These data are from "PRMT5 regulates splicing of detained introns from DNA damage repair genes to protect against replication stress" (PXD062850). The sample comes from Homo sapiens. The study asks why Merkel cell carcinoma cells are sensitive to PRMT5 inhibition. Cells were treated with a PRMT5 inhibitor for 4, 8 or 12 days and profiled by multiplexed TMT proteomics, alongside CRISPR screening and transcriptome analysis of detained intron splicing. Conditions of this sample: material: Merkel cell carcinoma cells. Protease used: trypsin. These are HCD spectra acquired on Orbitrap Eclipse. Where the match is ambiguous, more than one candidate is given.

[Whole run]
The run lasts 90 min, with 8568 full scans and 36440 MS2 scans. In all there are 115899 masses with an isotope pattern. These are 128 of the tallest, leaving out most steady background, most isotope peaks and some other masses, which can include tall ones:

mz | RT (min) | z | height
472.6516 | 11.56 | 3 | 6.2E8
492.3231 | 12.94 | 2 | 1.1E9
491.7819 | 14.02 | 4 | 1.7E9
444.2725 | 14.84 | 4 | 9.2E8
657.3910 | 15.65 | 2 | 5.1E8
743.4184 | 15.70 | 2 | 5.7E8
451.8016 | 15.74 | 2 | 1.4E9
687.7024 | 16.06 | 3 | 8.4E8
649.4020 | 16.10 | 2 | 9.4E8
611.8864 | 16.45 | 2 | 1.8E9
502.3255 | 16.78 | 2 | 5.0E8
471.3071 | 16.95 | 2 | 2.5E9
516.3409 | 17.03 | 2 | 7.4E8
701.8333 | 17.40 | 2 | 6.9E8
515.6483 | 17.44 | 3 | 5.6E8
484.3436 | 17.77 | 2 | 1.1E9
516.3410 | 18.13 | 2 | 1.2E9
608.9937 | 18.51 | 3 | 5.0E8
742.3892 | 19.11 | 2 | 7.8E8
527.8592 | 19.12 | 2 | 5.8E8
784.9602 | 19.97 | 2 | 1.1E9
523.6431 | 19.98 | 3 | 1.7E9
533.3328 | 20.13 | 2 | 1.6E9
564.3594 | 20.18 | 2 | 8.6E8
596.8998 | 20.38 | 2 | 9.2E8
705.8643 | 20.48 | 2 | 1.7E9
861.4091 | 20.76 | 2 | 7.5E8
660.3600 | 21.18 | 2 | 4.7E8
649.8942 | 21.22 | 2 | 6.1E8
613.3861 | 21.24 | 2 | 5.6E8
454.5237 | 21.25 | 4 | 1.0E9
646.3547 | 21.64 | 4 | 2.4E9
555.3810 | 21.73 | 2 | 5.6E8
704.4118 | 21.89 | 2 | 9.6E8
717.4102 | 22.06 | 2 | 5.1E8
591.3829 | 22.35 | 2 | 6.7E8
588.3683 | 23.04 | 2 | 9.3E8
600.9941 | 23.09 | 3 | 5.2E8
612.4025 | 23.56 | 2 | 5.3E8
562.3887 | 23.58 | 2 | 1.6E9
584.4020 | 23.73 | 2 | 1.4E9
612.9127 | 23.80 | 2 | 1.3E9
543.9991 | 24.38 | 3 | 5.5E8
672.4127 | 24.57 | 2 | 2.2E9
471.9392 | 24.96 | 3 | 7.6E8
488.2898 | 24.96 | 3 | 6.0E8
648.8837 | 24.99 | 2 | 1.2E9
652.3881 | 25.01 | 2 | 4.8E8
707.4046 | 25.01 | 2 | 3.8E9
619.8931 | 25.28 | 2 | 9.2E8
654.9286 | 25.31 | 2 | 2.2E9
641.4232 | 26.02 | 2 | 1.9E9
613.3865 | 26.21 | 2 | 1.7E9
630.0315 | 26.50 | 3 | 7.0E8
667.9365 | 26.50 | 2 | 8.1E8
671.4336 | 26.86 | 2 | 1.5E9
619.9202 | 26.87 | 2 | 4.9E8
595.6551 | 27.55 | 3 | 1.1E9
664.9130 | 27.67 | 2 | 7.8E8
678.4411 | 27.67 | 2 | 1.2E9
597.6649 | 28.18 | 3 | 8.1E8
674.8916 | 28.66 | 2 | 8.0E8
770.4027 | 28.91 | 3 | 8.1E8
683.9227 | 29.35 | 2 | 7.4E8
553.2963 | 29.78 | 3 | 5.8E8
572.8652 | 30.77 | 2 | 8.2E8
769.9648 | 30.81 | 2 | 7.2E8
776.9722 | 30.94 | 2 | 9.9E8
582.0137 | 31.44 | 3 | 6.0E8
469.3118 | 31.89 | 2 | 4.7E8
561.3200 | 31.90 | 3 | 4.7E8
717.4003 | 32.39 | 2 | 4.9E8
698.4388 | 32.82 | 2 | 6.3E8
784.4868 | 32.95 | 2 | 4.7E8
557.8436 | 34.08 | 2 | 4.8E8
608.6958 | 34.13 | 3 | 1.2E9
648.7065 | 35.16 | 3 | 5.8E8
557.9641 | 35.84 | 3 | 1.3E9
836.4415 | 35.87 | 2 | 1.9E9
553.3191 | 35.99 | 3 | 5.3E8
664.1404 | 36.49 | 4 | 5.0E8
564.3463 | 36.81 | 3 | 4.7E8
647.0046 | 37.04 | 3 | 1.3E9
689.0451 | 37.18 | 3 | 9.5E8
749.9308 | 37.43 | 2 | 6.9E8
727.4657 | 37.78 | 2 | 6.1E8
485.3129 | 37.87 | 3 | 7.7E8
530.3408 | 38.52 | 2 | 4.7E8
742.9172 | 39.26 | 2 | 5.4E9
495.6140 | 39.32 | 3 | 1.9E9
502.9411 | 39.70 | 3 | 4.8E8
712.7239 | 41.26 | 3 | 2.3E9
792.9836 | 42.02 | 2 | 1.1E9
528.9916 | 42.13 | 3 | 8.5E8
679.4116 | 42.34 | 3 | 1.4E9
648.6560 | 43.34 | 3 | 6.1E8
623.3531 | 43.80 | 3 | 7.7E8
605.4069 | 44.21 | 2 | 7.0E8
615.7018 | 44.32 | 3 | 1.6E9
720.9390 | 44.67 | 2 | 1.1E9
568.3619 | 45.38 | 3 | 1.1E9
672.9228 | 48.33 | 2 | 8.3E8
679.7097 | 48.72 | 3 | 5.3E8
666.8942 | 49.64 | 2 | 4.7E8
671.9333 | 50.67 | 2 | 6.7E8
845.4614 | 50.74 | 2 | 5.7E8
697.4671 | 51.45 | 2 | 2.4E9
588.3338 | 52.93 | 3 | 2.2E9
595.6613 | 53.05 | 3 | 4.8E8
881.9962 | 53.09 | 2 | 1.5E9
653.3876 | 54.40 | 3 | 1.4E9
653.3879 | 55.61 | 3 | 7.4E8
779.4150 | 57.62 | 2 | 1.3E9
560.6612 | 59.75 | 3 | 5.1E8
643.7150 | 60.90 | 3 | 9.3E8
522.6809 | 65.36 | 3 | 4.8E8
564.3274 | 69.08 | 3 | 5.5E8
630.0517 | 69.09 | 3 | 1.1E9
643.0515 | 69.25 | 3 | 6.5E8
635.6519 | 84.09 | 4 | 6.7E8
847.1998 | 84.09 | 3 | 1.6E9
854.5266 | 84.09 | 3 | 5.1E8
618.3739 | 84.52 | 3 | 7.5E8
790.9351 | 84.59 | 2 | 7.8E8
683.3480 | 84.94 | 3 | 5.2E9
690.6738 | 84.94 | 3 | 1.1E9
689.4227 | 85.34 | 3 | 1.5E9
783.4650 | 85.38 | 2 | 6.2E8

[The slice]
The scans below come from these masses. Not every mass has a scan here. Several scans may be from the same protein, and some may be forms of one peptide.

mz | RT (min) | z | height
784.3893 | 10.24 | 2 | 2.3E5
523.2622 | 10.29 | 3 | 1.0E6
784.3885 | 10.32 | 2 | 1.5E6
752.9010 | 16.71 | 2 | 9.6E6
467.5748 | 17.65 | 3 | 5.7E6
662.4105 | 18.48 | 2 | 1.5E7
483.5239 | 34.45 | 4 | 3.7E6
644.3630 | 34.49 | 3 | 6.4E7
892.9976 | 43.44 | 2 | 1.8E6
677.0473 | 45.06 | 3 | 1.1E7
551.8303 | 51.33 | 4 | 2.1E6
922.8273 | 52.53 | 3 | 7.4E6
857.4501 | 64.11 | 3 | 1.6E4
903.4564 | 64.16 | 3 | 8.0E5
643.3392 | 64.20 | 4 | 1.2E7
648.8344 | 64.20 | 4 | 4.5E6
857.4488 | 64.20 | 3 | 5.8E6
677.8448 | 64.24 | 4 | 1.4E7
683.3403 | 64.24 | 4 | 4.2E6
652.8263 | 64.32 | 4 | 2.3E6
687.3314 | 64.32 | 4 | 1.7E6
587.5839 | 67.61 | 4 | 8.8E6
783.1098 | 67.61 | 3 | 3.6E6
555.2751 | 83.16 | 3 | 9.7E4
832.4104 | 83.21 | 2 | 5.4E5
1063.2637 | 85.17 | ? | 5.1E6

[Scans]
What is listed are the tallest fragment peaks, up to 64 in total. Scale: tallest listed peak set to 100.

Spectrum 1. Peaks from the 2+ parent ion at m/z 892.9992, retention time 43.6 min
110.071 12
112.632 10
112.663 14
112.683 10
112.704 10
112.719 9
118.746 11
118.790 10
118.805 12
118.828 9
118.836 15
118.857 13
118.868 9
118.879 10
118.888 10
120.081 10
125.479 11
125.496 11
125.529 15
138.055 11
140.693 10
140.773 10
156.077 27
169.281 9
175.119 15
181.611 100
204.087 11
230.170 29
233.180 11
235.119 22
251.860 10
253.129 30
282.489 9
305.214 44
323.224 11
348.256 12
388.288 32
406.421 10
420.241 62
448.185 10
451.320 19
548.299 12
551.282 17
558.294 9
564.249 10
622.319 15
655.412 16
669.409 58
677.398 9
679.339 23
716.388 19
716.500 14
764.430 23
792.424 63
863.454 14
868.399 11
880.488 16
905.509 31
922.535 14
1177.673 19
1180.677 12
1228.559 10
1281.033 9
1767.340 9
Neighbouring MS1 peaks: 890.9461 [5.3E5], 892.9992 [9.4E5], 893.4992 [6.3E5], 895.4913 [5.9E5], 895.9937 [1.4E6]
Peak assignments: 448.19 is y4+, 880.49 is y5+, 420.24 is b1+, 551.28 is b2+, 622.32 is b3+, 679.34 is b4+, 792.42 is b5+, 905.51 is b6+, 669.41 is b7++, 863.45 is y5-NH3+, 764.43 is a5+, 716.50 is int GLLK[TMTpro], 305.21 is intact tag
Candidates, best first:
  [TMTpro]-DMAGLLK[TMTpro]PTAC[Carbamidomethyl] (99%)

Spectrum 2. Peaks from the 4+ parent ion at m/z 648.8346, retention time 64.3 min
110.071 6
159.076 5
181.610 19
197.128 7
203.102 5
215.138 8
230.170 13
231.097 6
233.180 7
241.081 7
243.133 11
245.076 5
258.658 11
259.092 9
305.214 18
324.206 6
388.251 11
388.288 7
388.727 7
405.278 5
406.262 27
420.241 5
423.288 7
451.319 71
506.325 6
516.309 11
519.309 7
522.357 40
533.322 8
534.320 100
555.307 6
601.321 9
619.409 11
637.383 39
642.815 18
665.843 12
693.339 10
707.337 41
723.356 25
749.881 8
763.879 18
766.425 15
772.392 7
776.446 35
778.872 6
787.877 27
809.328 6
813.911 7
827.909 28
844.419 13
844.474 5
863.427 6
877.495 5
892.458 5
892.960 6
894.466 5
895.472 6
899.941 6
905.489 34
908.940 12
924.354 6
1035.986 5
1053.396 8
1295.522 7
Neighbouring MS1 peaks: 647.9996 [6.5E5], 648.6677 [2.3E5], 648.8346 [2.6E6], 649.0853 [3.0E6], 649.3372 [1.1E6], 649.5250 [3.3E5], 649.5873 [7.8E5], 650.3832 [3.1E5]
Peak assignments: nothing assigned
Candidates, best first: no reliable match

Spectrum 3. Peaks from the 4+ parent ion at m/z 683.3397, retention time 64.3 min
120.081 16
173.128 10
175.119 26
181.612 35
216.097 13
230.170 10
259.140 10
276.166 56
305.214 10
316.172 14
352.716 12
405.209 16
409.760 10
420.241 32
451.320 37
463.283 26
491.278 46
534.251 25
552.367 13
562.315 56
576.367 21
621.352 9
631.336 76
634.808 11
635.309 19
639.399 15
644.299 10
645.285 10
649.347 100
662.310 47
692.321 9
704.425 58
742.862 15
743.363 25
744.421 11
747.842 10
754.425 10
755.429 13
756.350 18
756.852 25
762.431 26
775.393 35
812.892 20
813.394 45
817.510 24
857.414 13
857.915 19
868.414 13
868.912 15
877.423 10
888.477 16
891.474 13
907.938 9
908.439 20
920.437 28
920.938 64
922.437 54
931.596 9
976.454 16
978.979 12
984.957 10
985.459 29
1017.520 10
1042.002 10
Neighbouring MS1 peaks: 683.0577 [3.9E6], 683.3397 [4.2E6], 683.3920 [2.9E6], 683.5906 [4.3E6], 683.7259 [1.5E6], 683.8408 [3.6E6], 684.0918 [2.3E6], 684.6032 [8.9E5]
Peak assignments: 175.12 is y1+, 276.17 is y2+, 405.21 is y3+, 534.25 is y4+, 662.31 is y5+, 775.39 is y6+, 888.48 is y7+, 1017.52 is y8+, 692.32 is y11++, 756.35 is y12++, 812.89 is y13++, 920.44 is y15++, 984.96 is y16++, 420.24 is b1+, 491.28 is b2+, 562.32 is b3+, 649.35 is b4+, 762.43 is b5+, 891.47 is b6+, 259.14 is y2-NH3+, 644.30 is y5-H2O+, 645.29 is y5-NH3+, 747.84 is y12-NH3++, 868.41 is y14-NH3++, 976.45 is y16-NH3++, 631.34 is b4-H2O+, 744.42 is b5-H2O+, 463.28 is a2+, 621.35 is a4+, 216.10 is int SQ, 305.21 is intact tag, 756.85 is y12++ M+1, 868.91 is y14-NH3++ M+1
Candidates, best first:
  [TMTpro]-DAASLESQLQDTQELLQEETR + a sodium ion in place of a proton (+21.982 Da) (site open) (90%)

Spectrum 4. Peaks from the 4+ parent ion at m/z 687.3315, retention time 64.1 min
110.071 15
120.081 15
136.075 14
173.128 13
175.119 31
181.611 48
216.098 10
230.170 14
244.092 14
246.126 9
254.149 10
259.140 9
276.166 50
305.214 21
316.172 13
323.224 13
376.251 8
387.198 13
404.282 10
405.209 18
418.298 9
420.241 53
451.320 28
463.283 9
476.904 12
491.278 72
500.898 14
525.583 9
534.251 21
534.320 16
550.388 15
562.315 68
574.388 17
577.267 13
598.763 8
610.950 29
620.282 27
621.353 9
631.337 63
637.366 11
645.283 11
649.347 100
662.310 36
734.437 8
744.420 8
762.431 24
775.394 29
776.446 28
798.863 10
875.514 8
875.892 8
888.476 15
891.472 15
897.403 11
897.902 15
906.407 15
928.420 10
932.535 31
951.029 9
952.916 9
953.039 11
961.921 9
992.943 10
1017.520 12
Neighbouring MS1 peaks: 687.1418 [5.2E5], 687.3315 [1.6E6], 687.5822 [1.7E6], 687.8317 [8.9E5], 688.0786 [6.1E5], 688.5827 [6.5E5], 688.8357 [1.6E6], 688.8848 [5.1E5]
Relative to scan 3, this peptide measures about 15.97 Da heavier. The peaks in common include scan 3's y1+, y2+, y3+, y4+, y5+, y6+, y7+ and y8+. Moved by the same mass, divided by the ion's charge: scan 3's y15++ to 928.42, y16++ to 992.94.
Peak assignments: 175.12 is y1+, 276.17 is y2+, 405.21 is y3+, 534.25 is y4+, 662.31 is y5+, 775.39 is y6+, 888.48 is y7+, 1017.52 is y8+, 928.42 is y15++, 992.94 is y16++, 420.24 is b1+, 491.28 is b2+, 562.32 is b3+, 649.35 is b4+, 762.43 is b5+, 891.47 is b6+, 259.14 is y2-NH3+, 387.20 is y3-H2O+, 645.28 is y5-NH3+, 875.89 is y14-H2O++, 631.34 is b4-H2O+, 744.42 is b5-H2O+, 463.28 is a2+, 534.32 is a3+, 621.35 is a4+, 734.44 is a5+, 216.10 is int SQ, 305.21 is intact tag
Candidates, best first:
  [TMTpro]-DAASLESQLQDTQELLQEETR with a calcium ion in place of two protons (+37.947 Da) (unlocalised) (90%)

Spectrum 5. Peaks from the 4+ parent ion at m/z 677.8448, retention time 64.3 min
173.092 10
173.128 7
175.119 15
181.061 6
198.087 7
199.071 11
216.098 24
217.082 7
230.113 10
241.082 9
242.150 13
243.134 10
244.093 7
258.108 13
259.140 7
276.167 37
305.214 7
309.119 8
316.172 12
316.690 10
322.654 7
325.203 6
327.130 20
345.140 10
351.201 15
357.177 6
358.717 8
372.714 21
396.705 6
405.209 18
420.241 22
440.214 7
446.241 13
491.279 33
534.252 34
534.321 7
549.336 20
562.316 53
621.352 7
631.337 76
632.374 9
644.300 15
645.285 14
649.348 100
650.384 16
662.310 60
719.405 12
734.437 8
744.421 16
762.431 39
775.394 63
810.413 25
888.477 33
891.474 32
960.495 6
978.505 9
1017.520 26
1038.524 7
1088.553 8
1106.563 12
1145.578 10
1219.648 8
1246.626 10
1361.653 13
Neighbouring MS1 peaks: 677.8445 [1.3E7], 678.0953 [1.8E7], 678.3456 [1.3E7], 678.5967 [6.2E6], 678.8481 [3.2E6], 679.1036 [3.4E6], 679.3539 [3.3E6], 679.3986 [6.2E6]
Compared with scan 3, the neutral mass is about 21.98 Da lighter. Recurring here: scan 3's y1+, y2+, y3+, y4+, y5+, y6+, y7+ and y8+.
Peak assignments: 175.12 is y1+, 276.17 is y2+, 405.21 is y3+, 534.25 is y4+, 662.31 is y5+, 775.39 is y6+, 888.48 is y7+, 1017.52 is y8+, 1145.58 is y9+, 1246.63 is y10+, 1361.65 is y11+, 420.24 is b1+, 491.28 is b2+, 562.32 is b3+, 649.35 is b4+, 762.43 is b5+, 891.47 is b6+, 978.51 is b7+, 1106.56 is b8+, 1219.65 is b9+, 259.14 is y2-NH3+, 644.30 is y5-H2O+, 645.29 is y5-NH3+, 322.65 is y5-H2O++, 631.34 is b4-H2O+, 744.42 is b5-H2O+, 960.50 is b7-H2O+, 1088.55 is b8-H2O+, 534.32 is a3+, 621.35 is a4+, 734.44 is a5+, 198.09 is int SQ-H2O, 199.07 is int ES-H2O, 216.10 is int SQ, 217.08 is int ES, 230.11 is int TQ, 242.15 is int QL, 243.13 is int LE, 244.09 is int QD, 258.11 is int QE, 327.13 is int ESQ-H2O, 345.14 is int ESQ, 357.18 is int LQD, 305.21 is intact tag
Candidates, best first:
  [TMTpro]-DAASLESQLQDTQELLQEETR (99%)

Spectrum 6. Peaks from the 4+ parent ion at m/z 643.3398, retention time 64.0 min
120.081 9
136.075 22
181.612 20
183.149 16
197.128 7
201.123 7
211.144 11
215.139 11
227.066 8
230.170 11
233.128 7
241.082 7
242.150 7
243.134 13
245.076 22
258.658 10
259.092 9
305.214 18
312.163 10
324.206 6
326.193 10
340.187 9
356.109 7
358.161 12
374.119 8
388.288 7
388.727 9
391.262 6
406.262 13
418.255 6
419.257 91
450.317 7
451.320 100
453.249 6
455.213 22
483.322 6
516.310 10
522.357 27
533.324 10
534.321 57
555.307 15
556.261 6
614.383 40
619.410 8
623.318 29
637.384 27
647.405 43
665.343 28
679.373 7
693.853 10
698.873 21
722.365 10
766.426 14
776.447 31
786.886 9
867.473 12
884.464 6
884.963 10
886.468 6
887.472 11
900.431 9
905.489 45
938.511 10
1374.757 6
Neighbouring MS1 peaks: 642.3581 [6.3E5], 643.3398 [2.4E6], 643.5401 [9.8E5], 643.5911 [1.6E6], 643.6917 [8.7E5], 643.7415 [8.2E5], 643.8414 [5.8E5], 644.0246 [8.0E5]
Peak assignments: 451.32 is y1+, 522.36 is y2+, 637.38 is y3+, 766.43 is y4+, 867.47 is y5+, 938.51 is y6+, 406.26 is b1+, 534.32 is b2+, 647.41 is b3+, 776.45 is b4+, 905.49 is b5+, 516.31 is b2-H2O+, 887.47 is b5-H2O+, 619.41 is a3+, 356.11 is int EDE-H2O, 358.16 is int LED, 374.12 is int EDE, 305.21 is intact tag
Candidates, best first:
  [TMTpro]-TQLEELEDELQATEDAK[TMTpro] (99%)

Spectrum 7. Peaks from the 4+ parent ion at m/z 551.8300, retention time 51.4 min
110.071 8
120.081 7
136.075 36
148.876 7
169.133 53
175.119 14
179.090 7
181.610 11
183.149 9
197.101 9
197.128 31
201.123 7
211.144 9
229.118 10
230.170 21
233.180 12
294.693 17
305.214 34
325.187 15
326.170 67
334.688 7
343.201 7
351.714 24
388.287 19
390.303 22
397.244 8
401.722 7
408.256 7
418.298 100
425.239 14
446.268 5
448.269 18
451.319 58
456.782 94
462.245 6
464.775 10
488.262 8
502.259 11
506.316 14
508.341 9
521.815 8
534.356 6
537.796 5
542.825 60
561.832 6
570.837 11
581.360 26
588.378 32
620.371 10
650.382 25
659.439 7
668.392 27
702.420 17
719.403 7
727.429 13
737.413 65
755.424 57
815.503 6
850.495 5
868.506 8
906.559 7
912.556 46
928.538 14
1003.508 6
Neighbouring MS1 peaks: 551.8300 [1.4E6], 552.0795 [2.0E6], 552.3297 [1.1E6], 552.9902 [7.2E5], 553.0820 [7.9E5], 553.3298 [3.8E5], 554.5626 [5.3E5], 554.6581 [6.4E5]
Peak assignments: 451.32 is y1+, 588.38 is y2+, 294.69 is y2++, 702.42 is y3+, 351.71 is y3++, 815.50 is y4+, 408.26 is y4++, 912.56 is y5+, 456.78 is y5++, 506.32 is y6++, 570.84 is y7++, 620.37 is y8++, 446.27 is y9+++, 418.30 is b1+, 581.36 is b2+, 668.39 is b3+, 755.42 is b4+, 868.51 is b5+, 343.20 is y3-NH3++, 448.27 is y5-NH3++, 561.83 is y7-H2O++, 650.38 is b3-H2O+, 737.41 is b4-H2O+, 850.50 is b5-H2O+, 390.30 is a1+, 727.43 is a4+, 169.13 is int PV-CO, 183.15 is int LP-CO, 197.13 is int PV, 201.12 is int SL, 211.14 is int LP, 229.12 is int VE, 325.19 is int PLN, 326.17 is int PVE, 397.24 is int SLPV, 425.24 is int PVEV, 462.25 is int PLNH, 110.07 is immonium H, 136.08 is immonium Y, 305.21 is intact tag
Candidates, best first:
  [TMTpro]-IYSSLPVEVPLNHK[TMTpro] (99%)

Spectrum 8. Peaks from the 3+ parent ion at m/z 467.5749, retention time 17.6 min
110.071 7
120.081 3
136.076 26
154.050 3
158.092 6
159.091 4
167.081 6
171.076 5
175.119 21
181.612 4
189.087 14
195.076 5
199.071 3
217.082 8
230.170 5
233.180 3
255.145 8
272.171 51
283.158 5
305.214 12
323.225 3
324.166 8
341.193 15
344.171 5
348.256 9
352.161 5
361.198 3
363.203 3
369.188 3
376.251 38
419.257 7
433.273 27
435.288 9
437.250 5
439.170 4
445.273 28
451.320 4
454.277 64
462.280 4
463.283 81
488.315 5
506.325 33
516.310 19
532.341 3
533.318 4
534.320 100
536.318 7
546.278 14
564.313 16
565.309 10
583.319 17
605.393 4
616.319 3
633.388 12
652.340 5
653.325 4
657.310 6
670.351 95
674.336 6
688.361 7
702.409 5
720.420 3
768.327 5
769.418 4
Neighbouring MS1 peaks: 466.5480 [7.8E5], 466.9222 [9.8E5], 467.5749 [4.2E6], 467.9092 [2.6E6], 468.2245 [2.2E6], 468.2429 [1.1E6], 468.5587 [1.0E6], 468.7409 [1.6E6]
Peak assignments: 175.12 is y1+, 361.20 is y2+, 546.28 is y4+, 674.34 is y5+, 376.25 is b1+, 433.27 is b2+, 564.31 is b3+, 158.09 is y1-NH3+, 344.17 is y2-NH3+, 657.31 is y5-NH3+, 348.26 is a1+, 536.32 is a3+, 136.08 is immonium Y, 159.09 is immonium W, 305.21 is intact tag
Candidates, best first:
  [TMTpro]-AGMYQGQWR (99%)

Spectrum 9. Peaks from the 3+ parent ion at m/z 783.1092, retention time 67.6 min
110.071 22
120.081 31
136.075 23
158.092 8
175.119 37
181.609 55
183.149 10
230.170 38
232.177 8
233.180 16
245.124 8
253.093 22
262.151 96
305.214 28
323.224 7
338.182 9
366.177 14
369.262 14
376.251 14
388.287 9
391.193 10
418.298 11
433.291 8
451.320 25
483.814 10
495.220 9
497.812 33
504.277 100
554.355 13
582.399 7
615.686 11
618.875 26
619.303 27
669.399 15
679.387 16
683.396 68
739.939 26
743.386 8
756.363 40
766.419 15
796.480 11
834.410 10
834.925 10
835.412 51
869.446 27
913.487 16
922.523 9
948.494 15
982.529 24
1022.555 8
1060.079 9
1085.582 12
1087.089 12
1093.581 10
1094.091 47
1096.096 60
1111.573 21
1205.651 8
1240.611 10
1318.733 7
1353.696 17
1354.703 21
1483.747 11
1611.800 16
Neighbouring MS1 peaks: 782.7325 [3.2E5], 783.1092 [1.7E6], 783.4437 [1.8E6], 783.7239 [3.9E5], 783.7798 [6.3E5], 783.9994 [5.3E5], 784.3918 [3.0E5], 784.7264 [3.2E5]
Peak assignments: 175.12 is y1+, 262.15 is y2+, 391.19 is y3+, 504.28 is y4+, 619.30 is y5+, 756.36 is y6+, 869.45 is y7+, 982.53 is y8+, 1111.57 is y9+, 1240.61 is y10+, 1353.70 is y11+, 369.26 is b1++, 433.29 is b2++, 497.81 is b3++, 554.36 is b4++, 618.88 is b5++, 683.40 is b6++, 739.94 is b7++, 796.48 is b8++, 922.52 is b10++, 158.09 is y1-NH3+, 245.12 is y2-NH3+, 253.09 is int HD, 366.18 is int LHD, 495.22 is int HDLE, 110.07 is immonium H, 305.21 is intact tag, 1354.70 is y11+ M+1
Candidates, best first:
  [TMTpro]-K[TMTpro]QELEEILHDLESR (99%)

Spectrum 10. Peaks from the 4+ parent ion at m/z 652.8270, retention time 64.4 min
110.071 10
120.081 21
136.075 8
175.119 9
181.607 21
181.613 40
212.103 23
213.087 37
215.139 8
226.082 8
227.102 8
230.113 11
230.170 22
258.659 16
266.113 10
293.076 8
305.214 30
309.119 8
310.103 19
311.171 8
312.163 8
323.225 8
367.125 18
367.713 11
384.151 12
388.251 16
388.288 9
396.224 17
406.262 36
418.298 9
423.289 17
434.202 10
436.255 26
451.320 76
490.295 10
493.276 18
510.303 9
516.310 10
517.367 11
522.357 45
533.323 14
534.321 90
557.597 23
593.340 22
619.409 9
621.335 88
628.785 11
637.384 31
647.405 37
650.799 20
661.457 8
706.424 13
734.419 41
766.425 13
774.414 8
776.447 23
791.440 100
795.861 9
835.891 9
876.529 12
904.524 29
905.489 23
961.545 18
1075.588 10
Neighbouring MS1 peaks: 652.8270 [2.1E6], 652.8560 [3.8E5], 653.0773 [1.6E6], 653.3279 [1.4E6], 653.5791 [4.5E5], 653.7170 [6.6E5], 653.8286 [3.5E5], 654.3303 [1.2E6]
Compared with scan 6, the neutral mass is about 37.95 Da heavier. The peaks in common include scan 6's b2+, b3+, b4+, b5+, y1+, y2+, y3+ and y4+.
Peak assignments: 451.32 is y1+, 522.36 is y2+, 637.38 is y3+, 766.43 is y4+, 795.86 is y11++, 406.26 is b1+, 534.32 is b2+, 647.41 is b3+, 776.45 is b4+, 905.49 is b5+, 516.31 is b2-H2O+, 619.41 is a3+, 305.21 is intact tag
Candidates, best first:
  [TMTpro]-TQLEELEDELQATEDAK[TMTpro] + a potassium ion in place of a proton (+37.956 Da) (site open) (90%)

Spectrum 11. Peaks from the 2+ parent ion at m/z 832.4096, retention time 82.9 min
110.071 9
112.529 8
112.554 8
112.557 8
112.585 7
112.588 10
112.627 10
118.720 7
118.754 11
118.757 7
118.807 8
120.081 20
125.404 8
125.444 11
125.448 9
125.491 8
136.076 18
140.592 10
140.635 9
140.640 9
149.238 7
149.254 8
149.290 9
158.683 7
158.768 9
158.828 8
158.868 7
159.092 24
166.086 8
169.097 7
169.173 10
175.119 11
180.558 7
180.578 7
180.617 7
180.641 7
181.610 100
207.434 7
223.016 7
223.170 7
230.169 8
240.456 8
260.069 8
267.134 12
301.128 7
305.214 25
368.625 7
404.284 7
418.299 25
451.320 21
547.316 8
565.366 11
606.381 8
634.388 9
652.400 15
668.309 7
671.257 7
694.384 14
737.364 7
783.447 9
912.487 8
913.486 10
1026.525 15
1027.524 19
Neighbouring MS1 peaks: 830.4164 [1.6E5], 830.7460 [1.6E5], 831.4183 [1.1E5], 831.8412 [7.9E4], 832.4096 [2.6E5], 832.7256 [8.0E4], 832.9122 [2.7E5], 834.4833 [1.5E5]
Peak assignments: 166.09 is y1+, 267.13 is y2+, 418.30 is b1+, 565.37 is b2+, 652.40 is b3+, 783.45 is b4+, 912.49 is b5+, 1026.53 is b6+, 634.39 is b3-H2O+, 301.13 is int WGG, 120.08 is immonium F, 159.09 is immonium W, 305.21 is intact tag, 1027.52 is b6+ M+1
Candidates, best first:
  [TMTpro]-LFSMENWGGATF (99%)

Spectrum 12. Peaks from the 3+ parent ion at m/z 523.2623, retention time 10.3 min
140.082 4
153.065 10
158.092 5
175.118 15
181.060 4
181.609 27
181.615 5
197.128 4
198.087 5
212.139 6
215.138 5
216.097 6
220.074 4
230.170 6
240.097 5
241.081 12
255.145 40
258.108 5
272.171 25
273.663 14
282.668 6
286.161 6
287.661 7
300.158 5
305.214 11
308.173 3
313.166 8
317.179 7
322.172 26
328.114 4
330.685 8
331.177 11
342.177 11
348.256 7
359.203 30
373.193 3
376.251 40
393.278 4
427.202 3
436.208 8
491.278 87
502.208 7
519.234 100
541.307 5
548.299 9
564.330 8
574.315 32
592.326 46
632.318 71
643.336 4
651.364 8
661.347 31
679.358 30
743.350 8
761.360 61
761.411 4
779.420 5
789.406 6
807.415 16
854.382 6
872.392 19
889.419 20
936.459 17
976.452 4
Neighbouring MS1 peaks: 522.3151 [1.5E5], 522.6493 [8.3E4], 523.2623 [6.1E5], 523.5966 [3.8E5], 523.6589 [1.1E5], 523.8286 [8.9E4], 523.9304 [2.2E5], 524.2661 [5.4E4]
Peak assignments: 175.12 is y1+, 272.17 is y2+, 359.20 is y3+, 519.23 is y4+, 632.32 is y5+, 761.36 is y6+, 889.42 is y7+, 976.45 is y8+, 376.25 is b1+, 491.28 is b2+, 592.33 is b3+, 679.36 is b4+, 807.42 is b5+, 936.46 is b6+, 158.09 is y1-NH3+, 255.15 is y2-NH3+, 342.18 is y3-NH3+, 502.21 is y4-NH3+, 743.35 is y6-H2O+, 872.39 is y7-NH3+, 436.21 is y7-H2O++, 574.32 is b3-H2O+, 661.35 is b4-H2O+, 789.41 is b5-H2O+, 348.26 is a1+, 564.33 is a3+, 651.36 is a4+, 779.42 is a5+, 198.09 is int SQ-H2O, 216.10 is int SQ, 240.10 is int QE-H2O, 258.11 is int QE, 305.21 is intact tag
Candidates, best first:
  [TMTpro]-ADTSQEIC[Carbamidomethyl]SPR (99%)

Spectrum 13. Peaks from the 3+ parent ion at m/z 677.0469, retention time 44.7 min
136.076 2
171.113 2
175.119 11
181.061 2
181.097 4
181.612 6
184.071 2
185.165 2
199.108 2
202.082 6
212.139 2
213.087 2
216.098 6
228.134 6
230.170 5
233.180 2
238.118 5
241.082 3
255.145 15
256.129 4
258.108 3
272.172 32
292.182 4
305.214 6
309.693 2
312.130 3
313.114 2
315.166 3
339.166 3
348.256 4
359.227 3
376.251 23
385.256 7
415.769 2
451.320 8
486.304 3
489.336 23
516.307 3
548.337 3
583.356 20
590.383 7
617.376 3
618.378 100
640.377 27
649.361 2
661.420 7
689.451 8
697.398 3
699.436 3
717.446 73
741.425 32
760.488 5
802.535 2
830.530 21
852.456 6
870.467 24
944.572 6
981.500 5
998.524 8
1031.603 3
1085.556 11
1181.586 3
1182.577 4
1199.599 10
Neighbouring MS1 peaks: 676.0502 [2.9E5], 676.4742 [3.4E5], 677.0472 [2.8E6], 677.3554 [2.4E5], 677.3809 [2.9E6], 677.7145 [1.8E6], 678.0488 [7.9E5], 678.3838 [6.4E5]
Peak assignments: 175.12 is y1+, 181.10 is y3++, 870.47 is y8+, 998.52 is y9+, 1085.56 is y10+, 1199.60 is y11+, 376.25 is b1+, 830.53 is b5+, 415.77 is b5++, 944.57 is b6+, 1031.60 is b7+, 516.31 is b7++, 852.46 is y8-H2O+, 981.50 is y9-NH3+, 1181.59 is y11-H2O+, 1182.58 is y11-NH3+, 348.26 is a1+, 315.17 is int SQV, 305.21 is intact tag
Candidates, best first:
  [TMTpro]-ANLRANSQVEALPDAR (25%)

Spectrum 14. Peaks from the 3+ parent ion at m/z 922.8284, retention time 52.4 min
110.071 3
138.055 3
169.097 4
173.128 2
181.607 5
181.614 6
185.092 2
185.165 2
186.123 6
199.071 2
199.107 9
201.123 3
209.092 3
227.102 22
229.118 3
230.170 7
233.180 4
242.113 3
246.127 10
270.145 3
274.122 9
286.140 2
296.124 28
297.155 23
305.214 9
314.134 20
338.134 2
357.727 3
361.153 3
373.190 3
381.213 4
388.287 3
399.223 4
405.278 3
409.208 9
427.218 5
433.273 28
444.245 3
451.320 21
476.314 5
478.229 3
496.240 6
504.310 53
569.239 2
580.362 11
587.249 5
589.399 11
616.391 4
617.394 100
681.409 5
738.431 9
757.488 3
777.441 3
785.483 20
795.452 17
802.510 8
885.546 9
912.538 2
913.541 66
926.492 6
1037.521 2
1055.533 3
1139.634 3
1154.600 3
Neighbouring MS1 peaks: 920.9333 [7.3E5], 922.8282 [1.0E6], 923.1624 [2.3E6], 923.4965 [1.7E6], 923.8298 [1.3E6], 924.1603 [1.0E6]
Peak assignments: nothing assigned
Candidates, best first: none found

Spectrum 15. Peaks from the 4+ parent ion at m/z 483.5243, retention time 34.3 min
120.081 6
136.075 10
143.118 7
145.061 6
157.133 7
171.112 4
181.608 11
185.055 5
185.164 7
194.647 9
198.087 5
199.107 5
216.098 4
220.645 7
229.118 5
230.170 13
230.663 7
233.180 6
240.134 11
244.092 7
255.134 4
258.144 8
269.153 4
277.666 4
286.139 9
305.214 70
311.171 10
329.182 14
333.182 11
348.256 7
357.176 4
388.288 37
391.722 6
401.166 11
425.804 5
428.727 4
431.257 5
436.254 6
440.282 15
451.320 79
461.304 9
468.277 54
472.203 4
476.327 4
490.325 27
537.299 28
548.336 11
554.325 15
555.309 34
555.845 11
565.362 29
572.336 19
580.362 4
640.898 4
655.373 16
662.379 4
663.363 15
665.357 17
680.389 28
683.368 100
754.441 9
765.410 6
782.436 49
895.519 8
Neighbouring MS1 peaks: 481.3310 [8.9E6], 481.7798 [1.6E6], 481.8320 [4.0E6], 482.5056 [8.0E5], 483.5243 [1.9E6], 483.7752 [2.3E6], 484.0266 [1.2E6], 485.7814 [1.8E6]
Peak assignments: 451.32 is y1+, 565.36 is y2+, 680.39 is y3+, 468.28 is b1+, 555.31 is b2+, 683.37 is b3+, 782.44 is b4+, 895.52 is b5+, 548.34 is y2-NH3+, 662.38 is y3-H2O+, 663.36 is y3-NH3+, 537.30 is b2-H2O+, 665.36 is b3-H2O+, 765.41 is b4-NH3+, 440.28 is a1+, 655.37 is a3+, 754.44 is a4+, 143.12 is int GL-CO, 171.11 is int GL, 198.09 is int SQ-H2O, 216.10 is int SQ, 229.12 is int LD, 244.09 is int AN[Deamidated]G, 286.14 is int N[Deamidated]GL, 357.18 is int LAN[Deamidated]G, 401.17 is int N[Deamidated]GLD, 136.08 is immonium Y, 305.21 is intact tag
Candidates, best first:
  [TMTpro]-YSQVLAN[Deamidated]GLDNK[TMTpro] (90%)

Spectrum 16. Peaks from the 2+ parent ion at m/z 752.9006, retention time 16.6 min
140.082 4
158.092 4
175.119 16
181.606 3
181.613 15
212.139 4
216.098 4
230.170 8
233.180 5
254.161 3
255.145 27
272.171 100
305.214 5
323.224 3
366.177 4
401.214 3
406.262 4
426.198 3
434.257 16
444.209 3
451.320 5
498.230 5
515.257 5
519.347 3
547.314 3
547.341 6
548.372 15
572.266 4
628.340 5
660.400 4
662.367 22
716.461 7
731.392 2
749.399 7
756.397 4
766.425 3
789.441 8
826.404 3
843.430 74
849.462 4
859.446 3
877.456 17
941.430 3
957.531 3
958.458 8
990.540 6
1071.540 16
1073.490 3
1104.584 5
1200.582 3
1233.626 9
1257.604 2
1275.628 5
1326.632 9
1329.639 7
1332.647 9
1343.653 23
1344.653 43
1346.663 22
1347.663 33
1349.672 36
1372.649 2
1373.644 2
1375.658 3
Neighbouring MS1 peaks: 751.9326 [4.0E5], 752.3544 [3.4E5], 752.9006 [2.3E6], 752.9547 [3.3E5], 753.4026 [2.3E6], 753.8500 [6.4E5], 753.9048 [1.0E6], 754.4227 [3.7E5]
Peak assignments: 175.12 is y1+, 272.17 is y2+, 401.21 is y3+, 515.26 is y4+, 628.34 is y5+, 756.40 is y6+, 843.43 is y7+, 958.46 is y8+, 1071.54 is y9+, 434.26 is b1+, 547.34 is b2+, 662.37 is b3+, 749.40 is b4+, 877.46 is b5+, 990.54 is b6+, 1104.58 is b7+, 1233.63 is b8+, 158.09 is y1-NH3+, 254.16 is y2-H2O+, 255.15 is y2-NH3+, 498.23 is y4-NH3+, 826.40 is y7-NH3+, 941.43 is y8-NH3+, 731.39 is b4-H2O+, 859.45 is b5-H2O+, 406.26 is a1+, 519.35 is a2+, 849.46 is a5+, 216.10 is int SQ, 444.21 is int LDSQ, 305.21 is intact tag
Candidates, best first:
  [TMTpro]-ELDSQLNEPR (99%)

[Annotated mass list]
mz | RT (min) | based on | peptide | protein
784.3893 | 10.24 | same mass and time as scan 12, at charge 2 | [TMTpro]-ADTSQEIC[Carbamidomethyl]SPR | NUP98
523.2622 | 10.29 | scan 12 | [TMTpro]-ADTSQEIC[Carbamidomethyl]SPR | NUP98
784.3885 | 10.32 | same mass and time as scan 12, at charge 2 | [TMTpro]-ADTSQEIC[Carbamidomethyl]SPR | NUP98
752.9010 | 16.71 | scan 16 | [TMTpro]-ELDSQLNEPR | NUP98
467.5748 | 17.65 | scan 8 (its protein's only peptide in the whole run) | [TMTpro]-AGMYQGQWR | ILRUN (rests on one peptide)
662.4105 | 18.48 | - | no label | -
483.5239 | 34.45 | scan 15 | [TMTpro]-YSQVLAN[Deamidated]GLDNK[TMTpro] | RPS18
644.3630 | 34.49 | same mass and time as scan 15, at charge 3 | [TMTpro]-YSQVLAN[Deamidated]GLDNK[TMTpro] | RPS18
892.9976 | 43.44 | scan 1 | [TMTpro]-DMAGLLK[TMTpro]PTAC[Carbamidomethyl] | PC
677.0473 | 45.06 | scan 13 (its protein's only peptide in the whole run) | [TMTpro]-ANLRANSQVEALPDAR (only a guess) | ARMCX4, if the peptide is right (rests on one peptide)
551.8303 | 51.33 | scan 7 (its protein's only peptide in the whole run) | [TMTpro]-IYSSLPVEVPLNHK[TMTpro] | SNRNP48 (rests on one peptide)
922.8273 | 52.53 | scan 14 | no label | -
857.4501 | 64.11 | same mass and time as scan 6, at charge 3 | [TMTpro]-TQLEELEDELQATEDAK[TMTpro] | MYH10 (or a close relative)
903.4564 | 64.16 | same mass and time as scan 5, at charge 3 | [TMTpro]-DAASLESQLQDTQELLQEETR | MYH10
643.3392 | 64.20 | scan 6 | [TMTpro]-TQLEELEDELQATEDAK[TMTpro] | MYH10 (or a close relative)
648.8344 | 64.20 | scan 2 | no label | -
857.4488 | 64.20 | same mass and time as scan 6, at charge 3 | [TMTpro]-TQLEELEDELQATEDAK[TMTpro] | MYH10 (or a close relative)
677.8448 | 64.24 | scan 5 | [TMTpro]-DAASLESQLQDTQELLQEETR | MYH10
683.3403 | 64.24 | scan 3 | [TMTpro]-DAASLESQLQDTQELLQEETR + a sodium ion in place of a proton (+21.982 Da) (site open) | MYH10
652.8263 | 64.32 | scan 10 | [TMTpro]-TQLEELEDELQATEDAK[TMTpro] with a potassium ion in place of a proton (+37.956 Da) (unlocalised) | MYH10 (or a close relative)
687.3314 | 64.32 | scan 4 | [TMTpro]-DAASLESQLQDTQELLQEETR, carrying a calcium ion in place of two protons (+37.947 Da) at an undetermined site | MYH10
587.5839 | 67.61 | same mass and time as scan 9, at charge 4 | [TMTpro]-K[TMTpro]QELEEILHDLESR | MYH10
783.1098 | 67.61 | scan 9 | [TMTpro]-K[TMTpro]QELEEILHDLESR | MYH10
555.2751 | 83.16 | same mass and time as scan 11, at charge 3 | [TMTpro]-LFSMENWGGATF | PC
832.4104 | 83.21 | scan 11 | [TMTpro]-LFSMENWGGATF | PC
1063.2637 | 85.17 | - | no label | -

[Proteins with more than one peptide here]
- Scans 1 and 11: 2 peptides of Pyruvate carboxylase, mitochondrial (PC, P11498). These scans cover residues 601-612 and 742-752 of its 1178 residues.
- Scans 3, 4, 5, 6, 9 and 10: 3 peptides of Myosin-10 (MYH10, P35580). These scans cover residues 917-930, 1309-1329 and 1546-1562 of its 1976 residues. 1 of the peptides could also come from a close relative.
- Scans 12 and 16: 2 peptides of Nuclear pore complex protein Nup98-Nup96 (NUP98, P52948). These scans cover residues 1020-1030 and 1285-1294 of its 1817 residues.